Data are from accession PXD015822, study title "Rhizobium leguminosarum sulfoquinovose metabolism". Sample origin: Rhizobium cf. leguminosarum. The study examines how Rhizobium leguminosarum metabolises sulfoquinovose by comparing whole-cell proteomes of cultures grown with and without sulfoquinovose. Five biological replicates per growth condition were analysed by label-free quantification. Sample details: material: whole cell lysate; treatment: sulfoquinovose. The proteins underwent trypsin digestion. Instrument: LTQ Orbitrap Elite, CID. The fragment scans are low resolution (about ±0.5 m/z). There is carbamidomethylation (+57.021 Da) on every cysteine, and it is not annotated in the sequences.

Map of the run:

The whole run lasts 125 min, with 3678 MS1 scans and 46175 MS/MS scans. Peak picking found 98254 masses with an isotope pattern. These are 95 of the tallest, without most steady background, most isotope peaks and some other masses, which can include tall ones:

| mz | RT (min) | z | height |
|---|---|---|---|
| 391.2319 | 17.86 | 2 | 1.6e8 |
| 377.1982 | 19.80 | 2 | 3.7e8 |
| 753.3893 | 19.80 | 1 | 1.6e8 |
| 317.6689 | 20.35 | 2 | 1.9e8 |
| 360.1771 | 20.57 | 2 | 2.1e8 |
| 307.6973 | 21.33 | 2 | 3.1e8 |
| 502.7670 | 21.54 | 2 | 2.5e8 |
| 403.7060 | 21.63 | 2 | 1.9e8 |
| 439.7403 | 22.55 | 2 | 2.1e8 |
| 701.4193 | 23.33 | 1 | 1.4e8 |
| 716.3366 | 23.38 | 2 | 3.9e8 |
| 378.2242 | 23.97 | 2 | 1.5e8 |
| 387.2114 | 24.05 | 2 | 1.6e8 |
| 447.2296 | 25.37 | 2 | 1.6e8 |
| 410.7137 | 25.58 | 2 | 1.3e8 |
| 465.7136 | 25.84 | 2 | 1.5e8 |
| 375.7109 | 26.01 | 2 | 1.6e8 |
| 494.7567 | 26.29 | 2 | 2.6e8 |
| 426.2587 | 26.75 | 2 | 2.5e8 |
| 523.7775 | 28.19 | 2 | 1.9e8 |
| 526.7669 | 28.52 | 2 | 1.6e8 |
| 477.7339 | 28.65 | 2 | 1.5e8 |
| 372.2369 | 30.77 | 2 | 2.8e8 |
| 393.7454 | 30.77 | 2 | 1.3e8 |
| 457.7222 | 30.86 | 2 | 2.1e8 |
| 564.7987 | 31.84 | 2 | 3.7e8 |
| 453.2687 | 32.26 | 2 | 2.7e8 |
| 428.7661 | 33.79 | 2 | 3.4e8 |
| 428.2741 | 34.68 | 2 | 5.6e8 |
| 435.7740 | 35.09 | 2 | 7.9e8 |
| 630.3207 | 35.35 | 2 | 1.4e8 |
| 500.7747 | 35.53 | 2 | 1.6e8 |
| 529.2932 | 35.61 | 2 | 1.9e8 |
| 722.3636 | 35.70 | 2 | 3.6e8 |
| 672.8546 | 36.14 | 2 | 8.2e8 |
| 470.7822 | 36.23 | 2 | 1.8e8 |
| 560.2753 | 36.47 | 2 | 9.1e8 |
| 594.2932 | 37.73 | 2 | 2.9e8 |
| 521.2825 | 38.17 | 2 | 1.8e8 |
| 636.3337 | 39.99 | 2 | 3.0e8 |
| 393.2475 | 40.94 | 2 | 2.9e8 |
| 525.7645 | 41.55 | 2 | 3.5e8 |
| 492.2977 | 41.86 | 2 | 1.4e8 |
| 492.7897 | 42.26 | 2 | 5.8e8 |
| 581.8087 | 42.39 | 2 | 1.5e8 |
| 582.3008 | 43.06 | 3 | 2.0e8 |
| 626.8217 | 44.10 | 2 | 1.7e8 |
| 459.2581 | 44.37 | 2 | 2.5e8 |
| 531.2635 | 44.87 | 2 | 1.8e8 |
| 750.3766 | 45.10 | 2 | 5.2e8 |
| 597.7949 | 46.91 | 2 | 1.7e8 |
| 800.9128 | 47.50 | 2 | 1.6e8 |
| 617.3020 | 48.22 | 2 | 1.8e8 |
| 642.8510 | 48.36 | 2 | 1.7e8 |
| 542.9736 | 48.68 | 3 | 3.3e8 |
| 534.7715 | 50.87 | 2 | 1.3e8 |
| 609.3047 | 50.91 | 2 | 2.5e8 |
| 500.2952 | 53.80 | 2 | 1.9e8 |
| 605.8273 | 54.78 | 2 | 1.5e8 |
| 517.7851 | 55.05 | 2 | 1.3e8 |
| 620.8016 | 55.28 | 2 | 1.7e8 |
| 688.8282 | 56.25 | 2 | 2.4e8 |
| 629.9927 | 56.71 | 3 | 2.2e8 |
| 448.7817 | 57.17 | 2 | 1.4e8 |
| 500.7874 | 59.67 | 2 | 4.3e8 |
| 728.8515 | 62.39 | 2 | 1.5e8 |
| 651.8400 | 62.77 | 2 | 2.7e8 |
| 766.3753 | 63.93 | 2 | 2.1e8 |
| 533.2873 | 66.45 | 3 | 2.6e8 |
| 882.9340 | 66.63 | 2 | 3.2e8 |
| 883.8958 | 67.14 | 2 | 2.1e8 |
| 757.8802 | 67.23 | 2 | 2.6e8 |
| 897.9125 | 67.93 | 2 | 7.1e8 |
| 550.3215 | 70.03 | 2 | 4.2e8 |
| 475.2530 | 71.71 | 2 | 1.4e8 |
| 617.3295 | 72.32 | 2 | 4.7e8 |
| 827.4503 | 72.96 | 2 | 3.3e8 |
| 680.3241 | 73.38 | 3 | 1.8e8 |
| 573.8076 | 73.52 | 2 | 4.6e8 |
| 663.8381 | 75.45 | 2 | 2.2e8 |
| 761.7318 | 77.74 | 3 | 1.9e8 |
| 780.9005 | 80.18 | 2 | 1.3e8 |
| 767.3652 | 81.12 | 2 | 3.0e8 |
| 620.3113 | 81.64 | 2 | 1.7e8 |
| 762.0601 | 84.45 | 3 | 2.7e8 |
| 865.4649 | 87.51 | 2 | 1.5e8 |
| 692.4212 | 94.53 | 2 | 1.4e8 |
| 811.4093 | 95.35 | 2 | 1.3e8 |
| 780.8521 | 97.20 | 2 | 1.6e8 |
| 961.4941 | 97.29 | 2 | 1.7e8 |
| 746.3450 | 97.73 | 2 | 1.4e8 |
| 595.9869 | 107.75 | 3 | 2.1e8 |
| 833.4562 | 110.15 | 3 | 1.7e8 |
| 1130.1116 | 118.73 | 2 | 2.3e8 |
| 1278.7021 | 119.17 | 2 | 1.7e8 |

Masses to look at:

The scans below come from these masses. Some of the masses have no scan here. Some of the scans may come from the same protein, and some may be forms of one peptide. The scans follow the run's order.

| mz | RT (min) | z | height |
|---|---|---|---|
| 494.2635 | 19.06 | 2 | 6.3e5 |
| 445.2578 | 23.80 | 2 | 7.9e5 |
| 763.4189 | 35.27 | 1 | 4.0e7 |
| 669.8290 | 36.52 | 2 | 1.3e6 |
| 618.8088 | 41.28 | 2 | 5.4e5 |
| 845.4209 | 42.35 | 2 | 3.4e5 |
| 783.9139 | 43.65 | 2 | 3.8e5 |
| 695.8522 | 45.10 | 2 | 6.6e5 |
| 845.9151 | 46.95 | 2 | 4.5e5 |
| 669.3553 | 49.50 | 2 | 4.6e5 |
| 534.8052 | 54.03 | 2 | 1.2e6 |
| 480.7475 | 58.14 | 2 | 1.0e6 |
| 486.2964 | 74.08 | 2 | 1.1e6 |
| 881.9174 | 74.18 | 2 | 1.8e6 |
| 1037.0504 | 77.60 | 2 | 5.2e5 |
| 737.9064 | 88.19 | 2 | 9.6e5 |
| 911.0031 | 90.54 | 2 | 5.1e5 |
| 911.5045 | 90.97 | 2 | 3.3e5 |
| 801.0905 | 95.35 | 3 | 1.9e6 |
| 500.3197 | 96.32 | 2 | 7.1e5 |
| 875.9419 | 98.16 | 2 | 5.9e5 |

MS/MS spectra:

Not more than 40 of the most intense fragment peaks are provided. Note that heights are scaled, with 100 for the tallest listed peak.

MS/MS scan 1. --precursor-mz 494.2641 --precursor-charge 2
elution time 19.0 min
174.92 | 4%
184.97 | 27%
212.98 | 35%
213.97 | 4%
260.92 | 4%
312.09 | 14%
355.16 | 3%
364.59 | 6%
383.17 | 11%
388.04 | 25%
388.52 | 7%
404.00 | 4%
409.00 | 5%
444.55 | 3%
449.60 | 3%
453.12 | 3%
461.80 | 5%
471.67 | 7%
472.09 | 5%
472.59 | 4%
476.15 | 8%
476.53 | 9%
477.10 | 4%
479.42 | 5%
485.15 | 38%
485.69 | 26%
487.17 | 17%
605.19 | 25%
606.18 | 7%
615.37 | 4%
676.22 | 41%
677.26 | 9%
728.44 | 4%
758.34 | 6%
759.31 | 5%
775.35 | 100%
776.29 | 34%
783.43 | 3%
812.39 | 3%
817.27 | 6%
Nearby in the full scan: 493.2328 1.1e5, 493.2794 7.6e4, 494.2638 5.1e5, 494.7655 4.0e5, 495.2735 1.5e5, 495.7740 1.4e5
Matches: {"VIVANSNDR": 0.95}
From: Type II and III secretion system protein family protein (HLI17_14420, A0A7Y2R503, Rhizobium laguerreae)
Peaks accounted for: 174.92 -> y1 +R, 404.00 -> y3 +ND, 605.19 -> y5 +NS, 676.22 -> y6 +A, 775.35 -> y7 +V, 388.04 -> y7 2+, 212.98 -> b2 +VI, 312.09 -> b3 +V, 383.17 -> b4 +A, 758.34 -> y7-NH3, 184.97 -> a2, 355.16 -> a4, 485.15 -> prec-H2O 2+, 606.18 -> y5 isotope, 677.26 -> y6 isotope, 776.29 -> y7 isotope

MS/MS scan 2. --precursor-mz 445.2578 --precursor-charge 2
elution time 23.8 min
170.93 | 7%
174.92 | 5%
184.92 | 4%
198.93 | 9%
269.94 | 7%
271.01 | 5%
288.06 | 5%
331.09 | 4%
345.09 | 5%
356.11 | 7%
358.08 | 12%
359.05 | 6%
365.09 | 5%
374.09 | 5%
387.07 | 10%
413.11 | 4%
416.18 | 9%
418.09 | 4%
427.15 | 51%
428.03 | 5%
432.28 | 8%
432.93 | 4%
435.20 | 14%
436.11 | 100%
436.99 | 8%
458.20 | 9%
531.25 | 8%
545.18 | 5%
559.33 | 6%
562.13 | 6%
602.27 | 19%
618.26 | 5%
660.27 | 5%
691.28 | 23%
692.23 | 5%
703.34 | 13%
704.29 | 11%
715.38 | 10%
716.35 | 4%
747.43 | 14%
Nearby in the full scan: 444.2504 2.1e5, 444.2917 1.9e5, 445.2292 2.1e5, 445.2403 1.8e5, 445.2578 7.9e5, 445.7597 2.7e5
Matches: {"AASTTVALR": 0.99}
From: Type II and III secretion system protein family protein (HLI17_14420, A0A7Y2R503, Rhizobium laguerreae)
Peaks accounted for: 288.06 -> y2 +LR, 458.20 -> y4 +VA, 559.33 -> y5 +T, 747.43 -> y7 +ST, 331.09 -> b4, 432.28 -> b5 +T, 531.25 -> b6 +V, 602.27 -> b7 +A, 715.38 -> b8 +L, 436.11 -> prec-H2O 2+, 716.35 -> b8 isotope

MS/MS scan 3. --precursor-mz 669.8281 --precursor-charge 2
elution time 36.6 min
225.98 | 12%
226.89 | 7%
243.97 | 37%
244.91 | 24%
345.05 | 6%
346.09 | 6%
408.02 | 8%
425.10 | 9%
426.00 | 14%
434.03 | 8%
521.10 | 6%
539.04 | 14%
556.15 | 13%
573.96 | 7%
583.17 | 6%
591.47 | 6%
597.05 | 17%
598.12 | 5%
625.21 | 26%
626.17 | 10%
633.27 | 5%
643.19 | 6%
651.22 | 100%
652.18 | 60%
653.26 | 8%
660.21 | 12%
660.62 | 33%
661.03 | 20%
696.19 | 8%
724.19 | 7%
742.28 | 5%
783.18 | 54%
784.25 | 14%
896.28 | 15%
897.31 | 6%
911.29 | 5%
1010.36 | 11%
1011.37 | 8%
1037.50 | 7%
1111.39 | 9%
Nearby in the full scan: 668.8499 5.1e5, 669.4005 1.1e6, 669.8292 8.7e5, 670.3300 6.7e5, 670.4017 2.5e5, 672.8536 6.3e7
Matches: {"VGATNISVYGDDK": 0.99}
From: Type II and III secretion system protein family protein (HLI17_14420, A0A7Y2R503, Rhizobium laguerreae)
Peaks accounted for: 434.03 -> y4, 597.05 -> y5 +Y, 696.19 -> y6 +V, 783.18 -> y7 +S, 896.28 -> y8 +I, 1010.36 -> y9 +N, 1111.39 -> y10 +T, 556.15 -> b6, 643.19 -> b7 +S, 742.28 -> b8 +V, 243.97 -> y2-H2O, 425.10 -> b5-H2O, 426.00 -> b5-NH3, 539.04 -> b6-NH3, 625.21 -> b7-H2O, 724.19 -> b8-H2O, 660.62 -> prec-H2O 2+, 598.12 -> y5 isotope, 784.25 -> y7 isotope, 897.31 -> y8 isotope, 1011.37 -> y9 isotope

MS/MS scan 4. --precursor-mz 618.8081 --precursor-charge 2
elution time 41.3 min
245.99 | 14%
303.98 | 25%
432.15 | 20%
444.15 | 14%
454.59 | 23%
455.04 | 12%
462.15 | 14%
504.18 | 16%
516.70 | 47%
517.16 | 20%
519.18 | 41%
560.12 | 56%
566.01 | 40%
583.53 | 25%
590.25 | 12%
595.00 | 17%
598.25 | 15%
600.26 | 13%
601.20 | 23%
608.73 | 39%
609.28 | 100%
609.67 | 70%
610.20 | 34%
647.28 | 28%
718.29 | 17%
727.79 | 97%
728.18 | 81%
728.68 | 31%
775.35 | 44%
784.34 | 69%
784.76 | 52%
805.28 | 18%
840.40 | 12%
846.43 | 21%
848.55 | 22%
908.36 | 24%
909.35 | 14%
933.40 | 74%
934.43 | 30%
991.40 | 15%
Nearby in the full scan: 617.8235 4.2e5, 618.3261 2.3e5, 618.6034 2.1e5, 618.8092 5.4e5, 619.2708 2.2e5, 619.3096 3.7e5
Matches: {"GFVSAQQSWAR": 0.99}
From: ATP-binding cassette subfamily C protein PrsD (GGI64_003010, A0A7Z0DYV2, Rhizobium leguminosarum)
Peaks accounted for: 245.99 -> y2 +AR, 432.15 -> y3 +W, 519.18 -> y4 +S, 647.28 -> y5 +Q, 775.35 -> y6 +Q, 846.43 -> y7 +A, 933.40 -> y8 +S, 516.70 -> y9 2+ +V, 303.98 -> b3 +GFV, 462.15 -> b5 +SA, 590.25 -> b6 +Q, 718.29 -> b7 +Q, 805.28 -> b8 +S, 991.40 -> b9 +W, 444.15 -> b5-H2O, 609.67 -> prec-H2O 2+, 934.43 -> y8 isotope

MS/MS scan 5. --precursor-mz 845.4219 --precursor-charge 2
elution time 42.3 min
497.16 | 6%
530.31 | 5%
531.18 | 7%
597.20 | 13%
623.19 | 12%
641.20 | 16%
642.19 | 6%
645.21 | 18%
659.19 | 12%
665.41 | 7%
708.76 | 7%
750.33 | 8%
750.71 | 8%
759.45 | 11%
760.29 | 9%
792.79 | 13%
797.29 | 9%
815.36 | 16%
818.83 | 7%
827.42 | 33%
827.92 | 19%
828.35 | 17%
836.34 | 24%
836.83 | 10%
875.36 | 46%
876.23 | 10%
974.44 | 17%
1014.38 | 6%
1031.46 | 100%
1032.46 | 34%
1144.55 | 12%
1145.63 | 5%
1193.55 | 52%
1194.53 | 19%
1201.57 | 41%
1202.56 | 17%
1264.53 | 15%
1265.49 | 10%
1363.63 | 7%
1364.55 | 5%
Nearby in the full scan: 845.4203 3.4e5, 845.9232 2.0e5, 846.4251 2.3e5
Matches: {"ATTSQGLGVDDNGSLVR": 0.99}
From: a variant or close relative of Type II and III secretion system protein family protein (HLI17_14420, A0A7Y2R503, Rhizobium laguerreae)
Peaks accounted for: 531.18 -> y5, 645.21 -> y6 +N, 760.29 -> y7 +D, 875.36 -> y8 +D, 974.44 -> y9 +V, 1031.46 -> y10 +G, 1144.55 -> y11 +L, 1201.57 -> y12 +G, 665.41 -> y13 2+ +Q, 708.76 -> y14 2+ +S, 759.45 -> y15 2+ +T, 659.19 -> b7, 815.36 -> b9 +GV, 1014.38 -> y10-NH3, 750.33 -> y15-H2O 2+, 641.20 -> b7-H2O, 797.29 -> b9-H2O, 836.34 -> prec-H2O 2+, 876.23 -> y8 isotope, 1032.46 -> y10 isotope, 1145.63 -> y11 isotope, 1202.56 -> y12 isotope

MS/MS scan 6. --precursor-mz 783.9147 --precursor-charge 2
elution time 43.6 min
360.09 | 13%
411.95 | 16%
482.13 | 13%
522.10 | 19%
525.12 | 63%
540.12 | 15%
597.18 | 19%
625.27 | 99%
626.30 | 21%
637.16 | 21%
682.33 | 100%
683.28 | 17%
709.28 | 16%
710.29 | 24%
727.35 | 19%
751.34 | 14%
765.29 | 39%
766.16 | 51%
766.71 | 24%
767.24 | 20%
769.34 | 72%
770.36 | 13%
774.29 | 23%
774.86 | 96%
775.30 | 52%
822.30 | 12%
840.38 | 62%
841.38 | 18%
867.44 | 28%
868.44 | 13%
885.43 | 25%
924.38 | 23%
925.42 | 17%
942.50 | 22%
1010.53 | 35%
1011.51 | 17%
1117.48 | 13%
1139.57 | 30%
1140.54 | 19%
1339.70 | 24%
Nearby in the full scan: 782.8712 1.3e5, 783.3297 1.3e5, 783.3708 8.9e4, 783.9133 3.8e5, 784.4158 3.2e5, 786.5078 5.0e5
Matches: {"QVTVEGLASGPPAGQR": 0.99}
From: ATP-binding cassette subfamily C protein PrsD (GGI64_003010, A0A7Z0DYV2, Rhizobium leguminosarum)
Peaks accounted for: 360.09 -> y3 +GQR, 625.27 -> y6 +PPA, 682.33 -> y7 +G, 769.34 -> y8 +S, 840.38 -> y9 +A, 1010.53 -> y11 +GL, 1139.57 -> y12 +E, 1339.70 -> y14 +TV, 727.35 -> b7, 885.43 -> b9 +AS, 942.50 -> b10 +G, 751.34 -> y8-H2O, 822.30 -> y9-H2O, 540.12 -> b5-NH3, 597.18 -> b6-NH3, 709.28 -> b7-H2O, 710.29 -> b7-NH3, 867.44 -> b9-H2O, 924.38 -> b10-H2O, 774.86 -> prec-H2O 2+, 626.30 -> y6 isotope, 683.28 -> y7 isotope, 770.36 -> y8 isotope, 841.38 -> y9 isotope, 1011.51 -> y11 isotope, 1140.54 -> y12 isotope

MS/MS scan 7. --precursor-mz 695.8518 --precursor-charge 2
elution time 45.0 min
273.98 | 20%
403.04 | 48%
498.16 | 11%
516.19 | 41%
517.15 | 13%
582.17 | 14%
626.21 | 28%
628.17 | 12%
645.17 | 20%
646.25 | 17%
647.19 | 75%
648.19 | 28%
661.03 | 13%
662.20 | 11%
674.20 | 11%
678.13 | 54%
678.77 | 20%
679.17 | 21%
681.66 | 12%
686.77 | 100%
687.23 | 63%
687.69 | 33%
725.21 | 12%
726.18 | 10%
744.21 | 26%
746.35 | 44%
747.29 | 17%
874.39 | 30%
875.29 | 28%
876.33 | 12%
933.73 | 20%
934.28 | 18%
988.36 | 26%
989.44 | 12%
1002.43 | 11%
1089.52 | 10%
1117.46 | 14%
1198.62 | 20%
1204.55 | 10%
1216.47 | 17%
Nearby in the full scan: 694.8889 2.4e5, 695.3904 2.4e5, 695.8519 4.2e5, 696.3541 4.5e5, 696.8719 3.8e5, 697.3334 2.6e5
Matches: {"VSDSQQVMLEVR": 0.99}
From: Type II and III secretion system protein family protein (HLI17_14420, A0A7Y2R503, Rhizobium laguerreae)
Peaks accounted for: 403.04 -> y3 +EVR, 516.19 -> y4 +L, 647.19 -> y5 +M, 746.35 -> y6 +V, 874.39 -> y7 +Q, 1002.43 -> y8 +Q, 1089.52 -> y9 +S, 1204.55 -> y10 +D, 517.15 -> b5, 645.17 -> b6 +Q, 744.21 -> b7 +V, 875.29 -> b8 +M, 988.36 -> b9 +L, 1117.46 -> b10 +E, 1216.47 -> b11 +V, 498.16 -> y4-H2O, 628.17 -> b6-NH3, 273.98 -> a3 or y2, 686.77 -> prec-H2O 2+, 648.19 -> y5 isotope, 747.29 -> y6 isotope, 876.33 -> b8 isotope, 989.44 -> b9 isotope

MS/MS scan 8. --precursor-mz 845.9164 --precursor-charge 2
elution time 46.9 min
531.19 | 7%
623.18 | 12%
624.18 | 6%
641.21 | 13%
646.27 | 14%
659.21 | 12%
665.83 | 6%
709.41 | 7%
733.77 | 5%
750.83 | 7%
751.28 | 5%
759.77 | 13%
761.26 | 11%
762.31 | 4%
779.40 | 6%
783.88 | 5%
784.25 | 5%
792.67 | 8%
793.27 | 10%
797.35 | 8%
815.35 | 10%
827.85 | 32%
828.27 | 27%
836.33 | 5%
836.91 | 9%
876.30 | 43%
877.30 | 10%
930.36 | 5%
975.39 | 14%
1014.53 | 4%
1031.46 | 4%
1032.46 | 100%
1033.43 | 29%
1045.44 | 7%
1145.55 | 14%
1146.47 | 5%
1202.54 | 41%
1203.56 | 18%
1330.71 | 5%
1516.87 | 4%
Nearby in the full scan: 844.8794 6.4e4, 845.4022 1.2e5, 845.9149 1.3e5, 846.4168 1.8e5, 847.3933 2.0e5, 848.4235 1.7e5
Compared with scan 5, this peptide measures about 0.99 Da heavier. Shared peaks include scan 5's b7, b9, y5, y13 2+ and y15 2+.
Matches: {"ATTSQGLGVDDN[+0.9840]GSLVR": 0.95}
From: a variant or close relative of Type II and III secretion system protein family protein (HLI17_14420, A0A7Y2R503, Rhizobium laguerreae)
Peaks accounted for: 531.19 -> y5, 646.27 -> y6 +N[+0.9840], 761.26 -> y7 +D, 876.30 -> y8 +D, 975.39 -> y9 +V, 1032.46 -> y10 +G, 1145.55 -> y11 +L, 1202.54 -> y12 +G, 1330.71 -> y13 +Q, 665.83 -> y13 2+, 709.41 -> y14 2+ +S, 759.77 -> y15 2+ +T, 659.21 -> b7, 815.35 -> b9 +GV, 930.36 -> b10 +D, 1045.44 -> b11 +D, 1014.53 -> y10-H2O, 750.83 -> y15-H2O 2+, 641.21 -> b7-H2O, 797.35 -> b9-H2O, 836.91 -> prec-H2O 2+, 762.31 -> y7 isotope, 877.30 -> y8 isotope, 1033.43 -> y10 isotope, 1146.47 -> y11 isotope, 1203.56 -> y12 isotope

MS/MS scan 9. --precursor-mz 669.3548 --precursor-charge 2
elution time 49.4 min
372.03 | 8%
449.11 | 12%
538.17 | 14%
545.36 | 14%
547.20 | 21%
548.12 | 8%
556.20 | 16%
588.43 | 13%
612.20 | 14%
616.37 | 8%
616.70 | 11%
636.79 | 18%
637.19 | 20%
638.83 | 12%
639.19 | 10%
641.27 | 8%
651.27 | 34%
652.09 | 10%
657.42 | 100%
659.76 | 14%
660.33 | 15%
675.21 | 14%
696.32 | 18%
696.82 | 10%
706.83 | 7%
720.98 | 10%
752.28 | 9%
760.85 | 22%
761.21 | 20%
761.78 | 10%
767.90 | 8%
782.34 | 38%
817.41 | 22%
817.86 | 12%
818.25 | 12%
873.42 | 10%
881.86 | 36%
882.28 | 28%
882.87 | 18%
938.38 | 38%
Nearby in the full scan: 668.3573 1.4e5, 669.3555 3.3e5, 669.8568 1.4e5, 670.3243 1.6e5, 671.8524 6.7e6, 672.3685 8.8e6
Matches: {"AGSALGVIGYSASGK": 0.90}
From: ATP-binding cassette subfamily C protein PrsD (GGI64_003010, A0A7Z0DYV2, Rhizobium leguminosarum)
Peaks accounted for: 449.11 -> y5, 612.20 -> y6 +Y, 782.34 -> y8 +IG, 938.38 -> y10 +GV, 556.20 -> b7, 538.17 -> b7-H2O, 651.27 -> b8-H2O, 372.03 -> a5, 641.27 -> a8, 660.33 -> prec-H2O 2+, 652.09 -> b8-H2O isotope

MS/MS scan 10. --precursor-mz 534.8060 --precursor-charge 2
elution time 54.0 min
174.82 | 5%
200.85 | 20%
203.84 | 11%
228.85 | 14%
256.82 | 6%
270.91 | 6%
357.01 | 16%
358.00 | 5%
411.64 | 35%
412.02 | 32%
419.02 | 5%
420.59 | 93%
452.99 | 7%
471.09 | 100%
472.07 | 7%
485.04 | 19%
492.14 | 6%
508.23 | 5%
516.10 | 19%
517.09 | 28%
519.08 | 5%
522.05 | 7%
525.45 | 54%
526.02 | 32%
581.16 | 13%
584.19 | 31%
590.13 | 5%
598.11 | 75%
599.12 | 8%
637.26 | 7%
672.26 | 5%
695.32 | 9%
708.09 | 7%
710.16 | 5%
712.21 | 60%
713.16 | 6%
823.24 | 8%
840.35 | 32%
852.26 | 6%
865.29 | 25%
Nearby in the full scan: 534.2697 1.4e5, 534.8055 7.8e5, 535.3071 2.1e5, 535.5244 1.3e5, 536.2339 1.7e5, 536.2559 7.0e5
Matches: {"DIQQLPGLGK": 0.99}
From: Type II and III secretion system protein family protein (HLI17_14420, A0A7Y2R503, Rhizobium laguerreae)
Peaks accounted for: 203.84 -> y2 +GK, 471.09 -> y5 +PGL, 584.19 -> y6 +L, 712.21 -> y7 +Q, 840.35 -> y8 +Q, 420.59 -> y8 2+, 228.85 -> b2 +DI, 357.01 -> b3 +Q, 485.04 -> b4 +Q, 598.11 -> b5 +L, 865.29 -> b8 +PGL, 823.24 -> y8-NH3, 581.16 -> b5-NH3, 200.85 -> a2, 695.32 -> b6 or y7-NH3, 525.45 -> prec-H2O 2+, 358.00 -> b3 isotope, 472.07 -> y5 isotope, 599.12 -> b5 isotope, 713.16 -> y7 isotope

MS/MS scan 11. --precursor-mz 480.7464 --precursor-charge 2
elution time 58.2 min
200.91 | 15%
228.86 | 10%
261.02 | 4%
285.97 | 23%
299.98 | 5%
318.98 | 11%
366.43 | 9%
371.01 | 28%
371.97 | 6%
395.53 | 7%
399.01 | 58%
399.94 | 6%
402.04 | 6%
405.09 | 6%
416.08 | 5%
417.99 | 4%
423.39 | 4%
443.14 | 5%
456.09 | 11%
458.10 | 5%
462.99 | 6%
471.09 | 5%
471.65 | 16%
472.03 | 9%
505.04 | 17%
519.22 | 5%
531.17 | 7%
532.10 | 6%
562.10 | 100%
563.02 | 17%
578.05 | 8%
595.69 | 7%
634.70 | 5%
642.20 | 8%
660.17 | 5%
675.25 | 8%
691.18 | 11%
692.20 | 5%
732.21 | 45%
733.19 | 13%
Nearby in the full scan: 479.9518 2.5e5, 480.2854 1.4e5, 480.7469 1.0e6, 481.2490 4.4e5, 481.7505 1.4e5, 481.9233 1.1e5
Matches: {"DLGIGWSGR": 0.99}
From: Type II and III secretion system protein family protein (HLI17_14420, A0A7Y2R503, Rhizobium laguerreae)
Peaks accounted for: 318.98 -> y3 +SGR, 505.04 -> y4 +W, 562.10 -> y5 +G, 675.25 -> y6 +I, 732.21 -> y7 +G, 228.86 -> b2 +DL, 285.97 -> b3 +G, 399.01 -> b4 +I, 456.09 -> b5 +G, 642.20 -> b6 +W, 200.91 -> a2, 471.65 -> prec-H2O 2+, 399.94 -> b4 isotope, 563.02 -> y5 isotope, 733.19 -> y7 isotope

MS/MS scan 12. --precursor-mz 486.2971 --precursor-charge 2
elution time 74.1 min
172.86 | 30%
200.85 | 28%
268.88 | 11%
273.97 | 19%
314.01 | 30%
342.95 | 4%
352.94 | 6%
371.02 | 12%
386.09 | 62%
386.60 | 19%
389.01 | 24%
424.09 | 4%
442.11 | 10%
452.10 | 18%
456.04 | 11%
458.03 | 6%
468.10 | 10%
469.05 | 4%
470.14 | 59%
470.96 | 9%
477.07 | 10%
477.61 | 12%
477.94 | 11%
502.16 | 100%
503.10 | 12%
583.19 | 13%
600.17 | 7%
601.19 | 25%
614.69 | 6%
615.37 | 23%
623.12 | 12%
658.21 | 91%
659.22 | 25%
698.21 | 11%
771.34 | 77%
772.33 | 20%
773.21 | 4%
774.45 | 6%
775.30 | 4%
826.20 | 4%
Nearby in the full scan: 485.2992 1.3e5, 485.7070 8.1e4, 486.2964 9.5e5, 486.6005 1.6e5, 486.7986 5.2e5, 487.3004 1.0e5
Matches: {"SLLGVIDVR": 0.99}
From: Type II and III secretion system protein family protein (HLI17_14420, A0A7Y2R503, Rhizobium laguerreae)
Peaks accounted for: 273.97 -> y2 +VR, 389.01 -> y3 +D, 502.16 -> y4 +I, 601.19 -> y5 +V, 658.21 -> y6 +G, 771.34 -> y7 +L, 386.09 -> y7 2+, 200.85 -> b2 +SL, 314.01 -> b3 +L, 371.02 -> b4 +G, 470.14 -> b5 +V, 583.19 -> b6 +I, 698.21 -> b7 +D, 352.94 -> b4-H2O, 452.10 -> b5-H2O, 172.86 -> a2, 442.11 -> a5, 477.07 -> prec-H2O 2+, 470.96 -> b5 isotope, 503.10 -> y4 isotope, 659.22 -> y6 isotope, 772.33 -> y7 isotope

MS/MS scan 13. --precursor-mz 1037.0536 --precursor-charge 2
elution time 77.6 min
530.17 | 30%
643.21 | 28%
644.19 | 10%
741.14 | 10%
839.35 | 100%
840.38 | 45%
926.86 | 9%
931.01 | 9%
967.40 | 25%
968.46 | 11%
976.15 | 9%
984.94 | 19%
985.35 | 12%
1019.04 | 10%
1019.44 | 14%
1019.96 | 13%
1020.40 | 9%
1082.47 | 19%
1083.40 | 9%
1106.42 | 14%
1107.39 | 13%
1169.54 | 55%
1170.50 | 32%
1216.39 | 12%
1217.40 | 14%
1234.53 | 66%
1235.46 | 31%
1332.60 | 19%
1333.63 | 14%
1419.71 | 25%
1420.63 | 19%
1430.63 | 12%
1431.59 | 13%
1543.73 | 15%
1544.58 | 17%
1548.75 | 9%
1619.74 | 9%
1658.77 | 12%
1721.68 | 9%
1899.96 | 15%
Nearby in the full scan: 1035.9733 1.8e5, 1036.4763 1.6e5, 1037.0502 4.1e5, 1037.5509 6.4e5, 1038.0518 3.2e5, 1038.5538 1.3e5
Matches: {"VIEIAQSYSDQPVLNQLR": 0.99}
From: Type II and III secretion system protein family protein (HLI17_14420, A0A7Y2R503, Rhizobium laguerreae)
Peaks accounted for: 530.17 -> y4, 643.21 -> y5 +L, 839.35 -> y7 +PV, 967.40 -> y8 +Q, 1082.47 -> y9 +D, 1169.54 -> y10 +S, 1332.60 -> y11 +Y, 1419.71 -> y12 +S, 931.01 -> y16 2+, 1106.42 -> b10, 1234.53 -> b11 +Q, 1430.63 -> b13 +PV, 1543.73 -> b14 +L, 1216.39 -> b11-H2O, 1217.40 -> b11-NH3, 644.19 -> y5 isotope, 840.38 -> y7 isotope, 968.46 -> y8 isotope, 1083.40 -> y9 isotope, 1170.50 -> y10 isotope, 1235.46 -> b11 isotope, 1333.63 -> y11 isotope, 1420.63 -> y12 isotope, 1544.58 -> b14 isotope

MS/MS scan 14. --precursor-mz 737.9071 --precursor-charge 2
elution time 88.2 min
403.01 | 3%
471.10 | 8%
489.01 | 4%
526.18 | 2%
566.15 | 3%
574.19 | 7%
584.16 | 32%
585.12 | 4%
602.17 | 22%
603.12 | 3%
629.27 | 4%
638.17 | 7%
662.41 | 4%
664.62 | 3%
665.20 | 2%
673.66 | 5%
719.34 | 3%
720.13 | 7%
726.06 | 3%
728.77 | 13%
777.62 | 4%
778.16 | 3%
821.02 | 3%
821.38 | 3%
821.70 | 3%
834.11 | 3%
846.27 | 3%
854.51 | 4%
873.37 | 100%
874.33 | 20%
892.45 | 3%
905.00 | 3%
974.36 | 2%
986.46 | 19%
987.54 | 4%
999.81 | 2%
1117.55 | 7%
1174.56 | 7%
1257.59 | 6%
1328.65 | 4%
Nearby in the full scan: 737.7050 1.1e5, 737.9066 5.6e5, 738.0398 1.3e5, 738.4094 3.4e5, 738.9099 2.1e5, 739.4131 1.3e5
Matches: {"GAATGMLPFGQLIAK": 0.99}
From: Type II and III secretion system protein family protein (HLI17_14420, A0A7Y2R503, Rhizobium laguerreae)
Peaks accounted for: 629.27 -> y6, 873.37 -> y8 +PF, 986.46 -> y9 +L, 1117.55 -> y10 +M, 1174.56 -> y11 +G, 489.01 -> b6, 602.17 -> b7 +L, 846.27 -> b9 +PF, 471.10 -> b6-H2O, 584.16 -> b7-H2O, 574.19 -> a7, 728.77 -> prec-H2O 2+, 585.12 -> b7-H2O isotope, 603.12 -> b7 isotope, 874.33 -> y8 isotope, 987.54 -> y9 isotope

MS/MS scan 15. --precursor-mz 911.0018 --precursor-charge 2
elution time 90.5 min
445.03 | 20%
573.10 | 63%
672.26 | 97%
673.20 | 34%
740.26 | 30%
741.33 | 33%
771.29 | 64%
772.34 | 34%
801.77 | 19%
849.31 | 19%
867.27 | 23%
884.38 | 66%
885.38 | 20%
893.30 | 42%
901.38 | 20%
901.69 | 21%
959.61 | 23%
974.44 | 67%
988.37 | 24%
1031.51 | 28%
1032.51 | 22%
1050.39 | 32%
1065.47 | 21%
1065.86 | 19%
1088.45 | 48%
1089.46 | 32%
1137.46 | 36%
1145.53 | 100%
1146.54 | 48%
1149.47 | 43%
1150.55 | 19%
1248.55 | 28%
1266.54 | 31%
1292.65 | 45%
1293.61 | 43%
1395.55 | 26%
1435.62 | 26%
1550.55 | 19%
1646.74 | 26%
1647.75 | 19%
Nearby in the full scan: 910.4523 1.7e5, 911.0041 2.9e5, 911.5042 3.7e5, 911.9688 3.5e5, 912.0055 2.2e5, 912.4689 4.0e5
Matches: {"AIATTAFGGFLVVQQAAR": 0.99}
From: SDR family NAD(P)-dependent oxidoreductase (HLI17_15180, A0A7Y2R5F1, Rhizobium laguerreae)
Peaks accounted for: 445.03 -> y4, 573.10 -> y5 +Q, 672.26 -> y6 +V, 771.29 -> y7 +V, 884.38 -> y8 +L, 1031.51 -> y9 +F, 1088.45 -> y10 +G, 1145.53 -> y11 +G, 1292.65 -> y12 +F, 1050.39 -> b11, 1149.47 -> b12 +V, 1248.55 -> b13 +V, 1646.74 -> b17, 867.27 -> y8-NH3, 901.69 -> prec-H2O 2+, 673.20 -> y6 isotope, 772.34 -> y7 isotope, 885.38 -> y8 isotope, 1032.51 -> y9 isotope, 1089.46 -> y10 isotope, 1146.54 -> y11 isotope, 1150.55 -> b12 isotope, 1293.61 -> y12 isotope, 1647.75 -> b17 isotope

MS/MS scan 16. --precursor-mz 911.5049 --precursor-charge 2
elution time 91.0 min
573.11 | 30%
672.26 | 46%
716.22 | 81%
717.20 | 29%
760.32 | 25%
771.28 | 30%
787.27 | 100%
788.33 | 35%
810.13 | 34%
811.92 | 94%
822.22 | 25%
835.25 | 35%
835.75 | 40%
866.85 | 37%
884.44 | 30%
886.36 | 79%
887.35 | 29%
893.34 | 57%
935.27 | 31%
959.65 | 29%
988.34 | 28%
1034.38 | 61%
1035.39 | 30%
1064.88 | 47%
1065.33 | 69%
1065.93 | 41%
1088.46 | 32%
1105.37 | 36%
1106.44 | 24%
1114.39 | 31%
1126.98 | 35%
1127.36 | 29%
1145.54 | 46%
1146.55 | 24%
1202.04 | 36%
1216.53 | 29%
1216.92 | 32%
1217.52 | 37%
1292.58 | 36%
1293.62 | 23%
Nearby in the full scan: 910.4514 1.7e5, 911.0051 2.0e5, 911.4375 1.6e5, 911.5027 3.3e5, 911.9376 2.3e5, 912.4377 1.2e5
Matches: {"AIATTAFGGFLVVQQAAR via the M+1 peak": 0.90}
From: SDR family NAD(P)-dependent oxidoreductase (HLI17_15180, A0A7Y2R5F1, Rhizobium laguerreae)
Peaks accounted for: 573.11 -> y5, 672.26 -> y6 +V, 771.28 -> y7 +V, 884.44 -> y8 +L, 1088.46 -> y10 +GF, 1145.54 -> y11 +G, 1292.58 -> y12 +F, 1146.55 -> y11 isotope, 1293.62 -> y12 isotope

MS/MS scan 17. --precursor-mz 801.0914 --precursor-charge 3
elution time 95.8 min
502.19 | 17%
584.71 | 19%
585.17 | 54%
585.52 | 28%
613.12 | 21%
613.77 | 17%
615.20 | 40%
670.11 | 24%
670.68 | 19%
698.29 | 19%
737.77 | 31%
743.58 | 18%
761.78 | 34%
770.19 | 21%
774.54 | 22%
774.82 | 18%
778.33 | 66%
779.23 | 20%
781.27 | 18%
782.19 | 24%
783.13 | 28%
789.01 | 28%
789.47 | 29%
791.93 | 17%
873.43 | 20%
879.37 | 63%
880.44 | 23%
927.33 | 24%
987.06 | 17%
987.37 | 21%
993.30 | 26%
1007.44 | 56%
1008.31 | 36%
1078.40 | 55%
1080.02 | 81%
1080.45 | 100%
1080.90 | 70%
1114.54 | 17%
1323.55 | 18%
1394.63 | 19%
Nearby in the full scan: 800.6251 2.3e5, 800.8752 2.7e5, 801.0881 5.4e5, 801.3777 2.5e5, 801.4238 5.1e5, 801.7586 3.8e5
Matches: {"VEKPDGTLSPDAIAQTYIDVLR": 0.90}
From: SDR family NAD(P)-dependent oxidoreductase (HLI17_15180, A0A7Y2R5F1, Rhizobium laguerreae)
Peaks accounted for: 502.19 -> y4, 615.20 -> y5 +I, 778.33 -> y6 +Y, 879.37 -> y7 +T, 1007.44 -> y8 +Q, 1078.40 -> y9 +A, 737.77 -> y13 2+, 781.27 -> y14 2+ +S, 927.33 -> b9, 1323.55 -> b13, 1394.63 -> b14 +A, 698.29 -> b14 2+, 761.78 -> b15 2+ +Q, 1114.54 -> b21 2+, 779.23 -> y6 isotope, 880.44 -> y7 isotope, 1008.31 -> y8 isotope

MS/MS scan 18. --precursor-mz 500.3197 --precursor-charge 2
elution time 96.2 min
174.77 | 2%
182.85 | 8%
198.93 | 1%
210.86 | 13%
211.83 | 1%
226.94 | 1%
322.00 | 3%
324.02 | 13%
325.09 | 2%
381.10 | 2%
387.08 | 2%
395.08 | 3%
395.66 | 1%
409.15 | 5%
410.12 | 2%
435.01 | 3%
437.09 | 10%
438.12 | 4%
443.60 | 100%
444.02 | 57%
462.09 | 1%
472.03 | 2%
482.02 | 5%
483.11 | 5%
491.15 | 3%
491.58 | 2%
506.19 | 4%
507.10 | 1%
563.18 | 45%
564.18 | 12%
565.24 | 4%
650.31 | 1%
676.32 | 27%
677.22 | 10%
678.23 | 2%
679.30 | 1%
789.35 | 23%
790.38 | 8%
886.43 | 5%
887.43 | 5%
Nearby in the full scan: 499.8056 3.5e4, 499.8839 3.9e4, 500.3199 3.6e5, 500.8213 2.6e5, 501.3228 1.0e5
Matches: {"IPILGALFR": 0.99}
From: Type II and III secretion system protein family protein (HLI17_14420, A0A7Y2R503, Rhizobium laguerreae)
Peaks accounted for: 322.00 -> y2 +FR, 435.01 -> y3 +L, 506.19 -> y4 +A, 563.18 -> y5 +G, 676.32 -> y6 +L, 789.35 -> y7 +I, 395.08 -> y7 2+, 886.43 -> y8 +P, 443.60 -> y8 2+, 210.86 -> b2 +IP, 324.02 -> b3 +I, 437.09 -> b4 +L, 565.24 -> b6 +GA, 409.15 -> a4, 491.15 -> prec-H2O 2+, 438.12 -> b4 isotope, 507.10 -> y4 isotope, 564.18 -> y5 isotope, 677.22 -> y6 isotope, 790.38 -> y7 isotope

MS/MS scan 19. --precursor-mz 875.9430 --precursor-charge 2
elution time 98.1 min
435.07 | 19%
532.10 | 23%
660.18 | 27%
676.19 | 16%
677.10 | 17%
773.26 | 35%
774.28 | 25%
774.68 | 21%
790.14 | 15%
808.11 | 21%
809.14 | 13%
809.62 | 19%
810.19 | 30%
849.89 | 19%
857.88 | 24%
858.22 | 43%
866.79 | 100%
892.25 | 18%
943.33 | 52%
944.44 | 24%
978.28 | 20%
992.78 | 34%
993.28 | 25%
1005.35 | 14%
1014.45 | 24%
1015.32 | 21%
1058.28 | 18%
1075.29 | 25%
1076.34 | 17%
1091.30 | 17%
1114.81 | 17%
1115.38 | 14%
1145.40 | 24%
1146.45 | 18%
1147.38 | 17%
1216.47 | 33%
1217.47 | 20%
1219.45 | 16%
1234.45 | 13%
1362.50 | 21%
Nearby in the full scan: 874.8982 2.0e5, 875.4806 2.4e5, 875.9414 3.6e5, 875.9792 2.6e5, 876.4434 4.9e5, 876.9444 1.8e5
Matches: {"DGQSFAMAGLLQSINAK": 0.99}
From: Type II and III secretion system protein family protein (HLI17_14420, A0A7Y2R503, Rhizobium laguerreae)
Peaks accounted for: 532.10 -> y5, 660.18 -> y6 +Q, 773.26 -> y7 +L, 943.33 -> y9 +GL, 1014.45 -> y10 +A, 1145.40 -> y11 +M, 1216.47 -> y12 +A, 808.11 -> b8, 978.28 -> b10 +GL, 1091.30 -> b11 +L, 1219.45 -> b12 +Q, 790.14 -> b8-H2O, 866.79 -> prec-H2O 2+, 809.14 -> b8 isotope, 944.44 -> y9 isotope, 1146.45 -> y11 isotope, 1217.47 -> y12 isotope

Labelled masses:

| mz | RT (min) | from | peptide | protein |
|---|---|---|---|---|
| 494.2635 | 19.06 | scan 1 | VIVANSNDR | Type II and III secretion system protein family protein (A0A7Y2R503) |
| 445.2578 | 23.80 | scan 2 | AASTTVALR | Type II and III secretion system protein family protein (A0A7Y2R503) |
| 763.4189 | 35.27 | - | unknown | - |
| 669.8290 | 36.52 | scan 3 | VGATNISVYGDDK | Type II and III secretion system protein family protein (A0A7Y2R503) |
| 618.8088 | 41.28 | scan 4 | GFVSAQQSWAR | ATP-binding cassette subfamily C protein PrsD (A0A7Z0DYV2) |
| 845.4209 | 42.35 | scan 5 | ATTSQGLGVDDNGSLVR | a variant or close relative of Type II and III secretion system protein family protein (A0A7Y2R503) |
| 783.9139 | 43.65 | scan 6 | QVTVEGLASGPPAGQR | ATP-binding cassette subfamily C protein PrsD (A0A7Z0DYV2) |
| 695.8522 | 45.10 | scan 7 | VSDSQQVMLEVR | Type II and III secretion system protein family protein (A0A7Y2R503) |
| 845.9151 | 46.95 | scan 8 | ATTSQGLGVDDN[+0.9840]GSLVR | a variant or close relative of Type II and III secretion system protein family protein (A0A7Y2R503) |
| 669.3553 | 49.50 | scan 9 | AGSALGVIGYSASGK | ATP-binding cassette subfamily C protein PrsD (A0A7Z0DYV2) |
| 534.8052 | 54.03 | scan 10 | DIQQLPGLGK | Type II and III secretion system protein family protein (A0A7Y2R503) |
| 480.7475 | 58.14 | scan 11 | DLGIGWSGR | Type II and III secretion system protein family protein (A0A7Y2R503) |
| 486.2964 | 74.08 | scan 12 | SLLGVIDVR | Type II and III secretion system protein family protein (A0A7Y2R503) |
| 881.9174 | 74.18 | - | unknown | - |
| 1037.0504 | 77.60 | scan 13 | VIEIAQSYSDQPVLNQLR | Type II and III secretion system protein family protein (A0A7Y2R503) |
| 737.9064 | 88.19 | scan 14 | GAATGMLPFGQLIAK | Type II and III secretion system protein family protein (A0A7Y2R503) |
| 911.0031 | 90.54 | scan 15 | AIATTAFGGFLVVQQAAR | SDR family NAD(P)-dependent oxidoreductase (A0A7Y2R5F1) |
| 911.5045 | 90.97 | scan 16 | AIATTAFGGFLVVQQAAR via the M+1 peak | SDR family NAD(P)-dependent oxidoreductase (A0A7Y2R5F1) |
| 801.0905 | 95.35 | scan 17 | VEKPDGTLSPDAIAQTYIDVLR | SDR family NAD(P)-dependent oxidoreductase (A0A7Y2R5F1) |
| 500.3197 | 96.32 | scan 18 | IPILGALFR | Type II and III secretion system protein family protein (A0A7Y2R503) |
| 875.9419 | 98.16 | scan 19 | DGQSFAMAGLLQSINAK | Type II and III secretion system protein family protein (A0A7Y2R503) |

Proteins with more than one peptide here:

- Scans 1, 2, 3, 5, 7, 8, 10, 11, 12, 13, 14, 18 and 19: 12 peptides of Type II and III secretion system protein family protein (HLI17_14420, A0A7Y2R503, Rhizobium laguerreae) or of its close relatives.
- Scans 4, 6 and 9: 3 peptides of ATP-binding cassette subfamily C protein PrsD (GGI64_003010, A0A7Z0DYV2, Rhizobium leguminosarum). These scans cover residues 299-309, 332-347 and 359-373 of its 589 residues.
- Scans 15, 16 and 17: 2 peptides of SDR family NAD(P)-dependent oxidoreductase (HLI17_15180, A0A7Y2R5F1, Rhizobium laguerreae). These scans cover residues 105-122 and 193-214 of its 233 residues.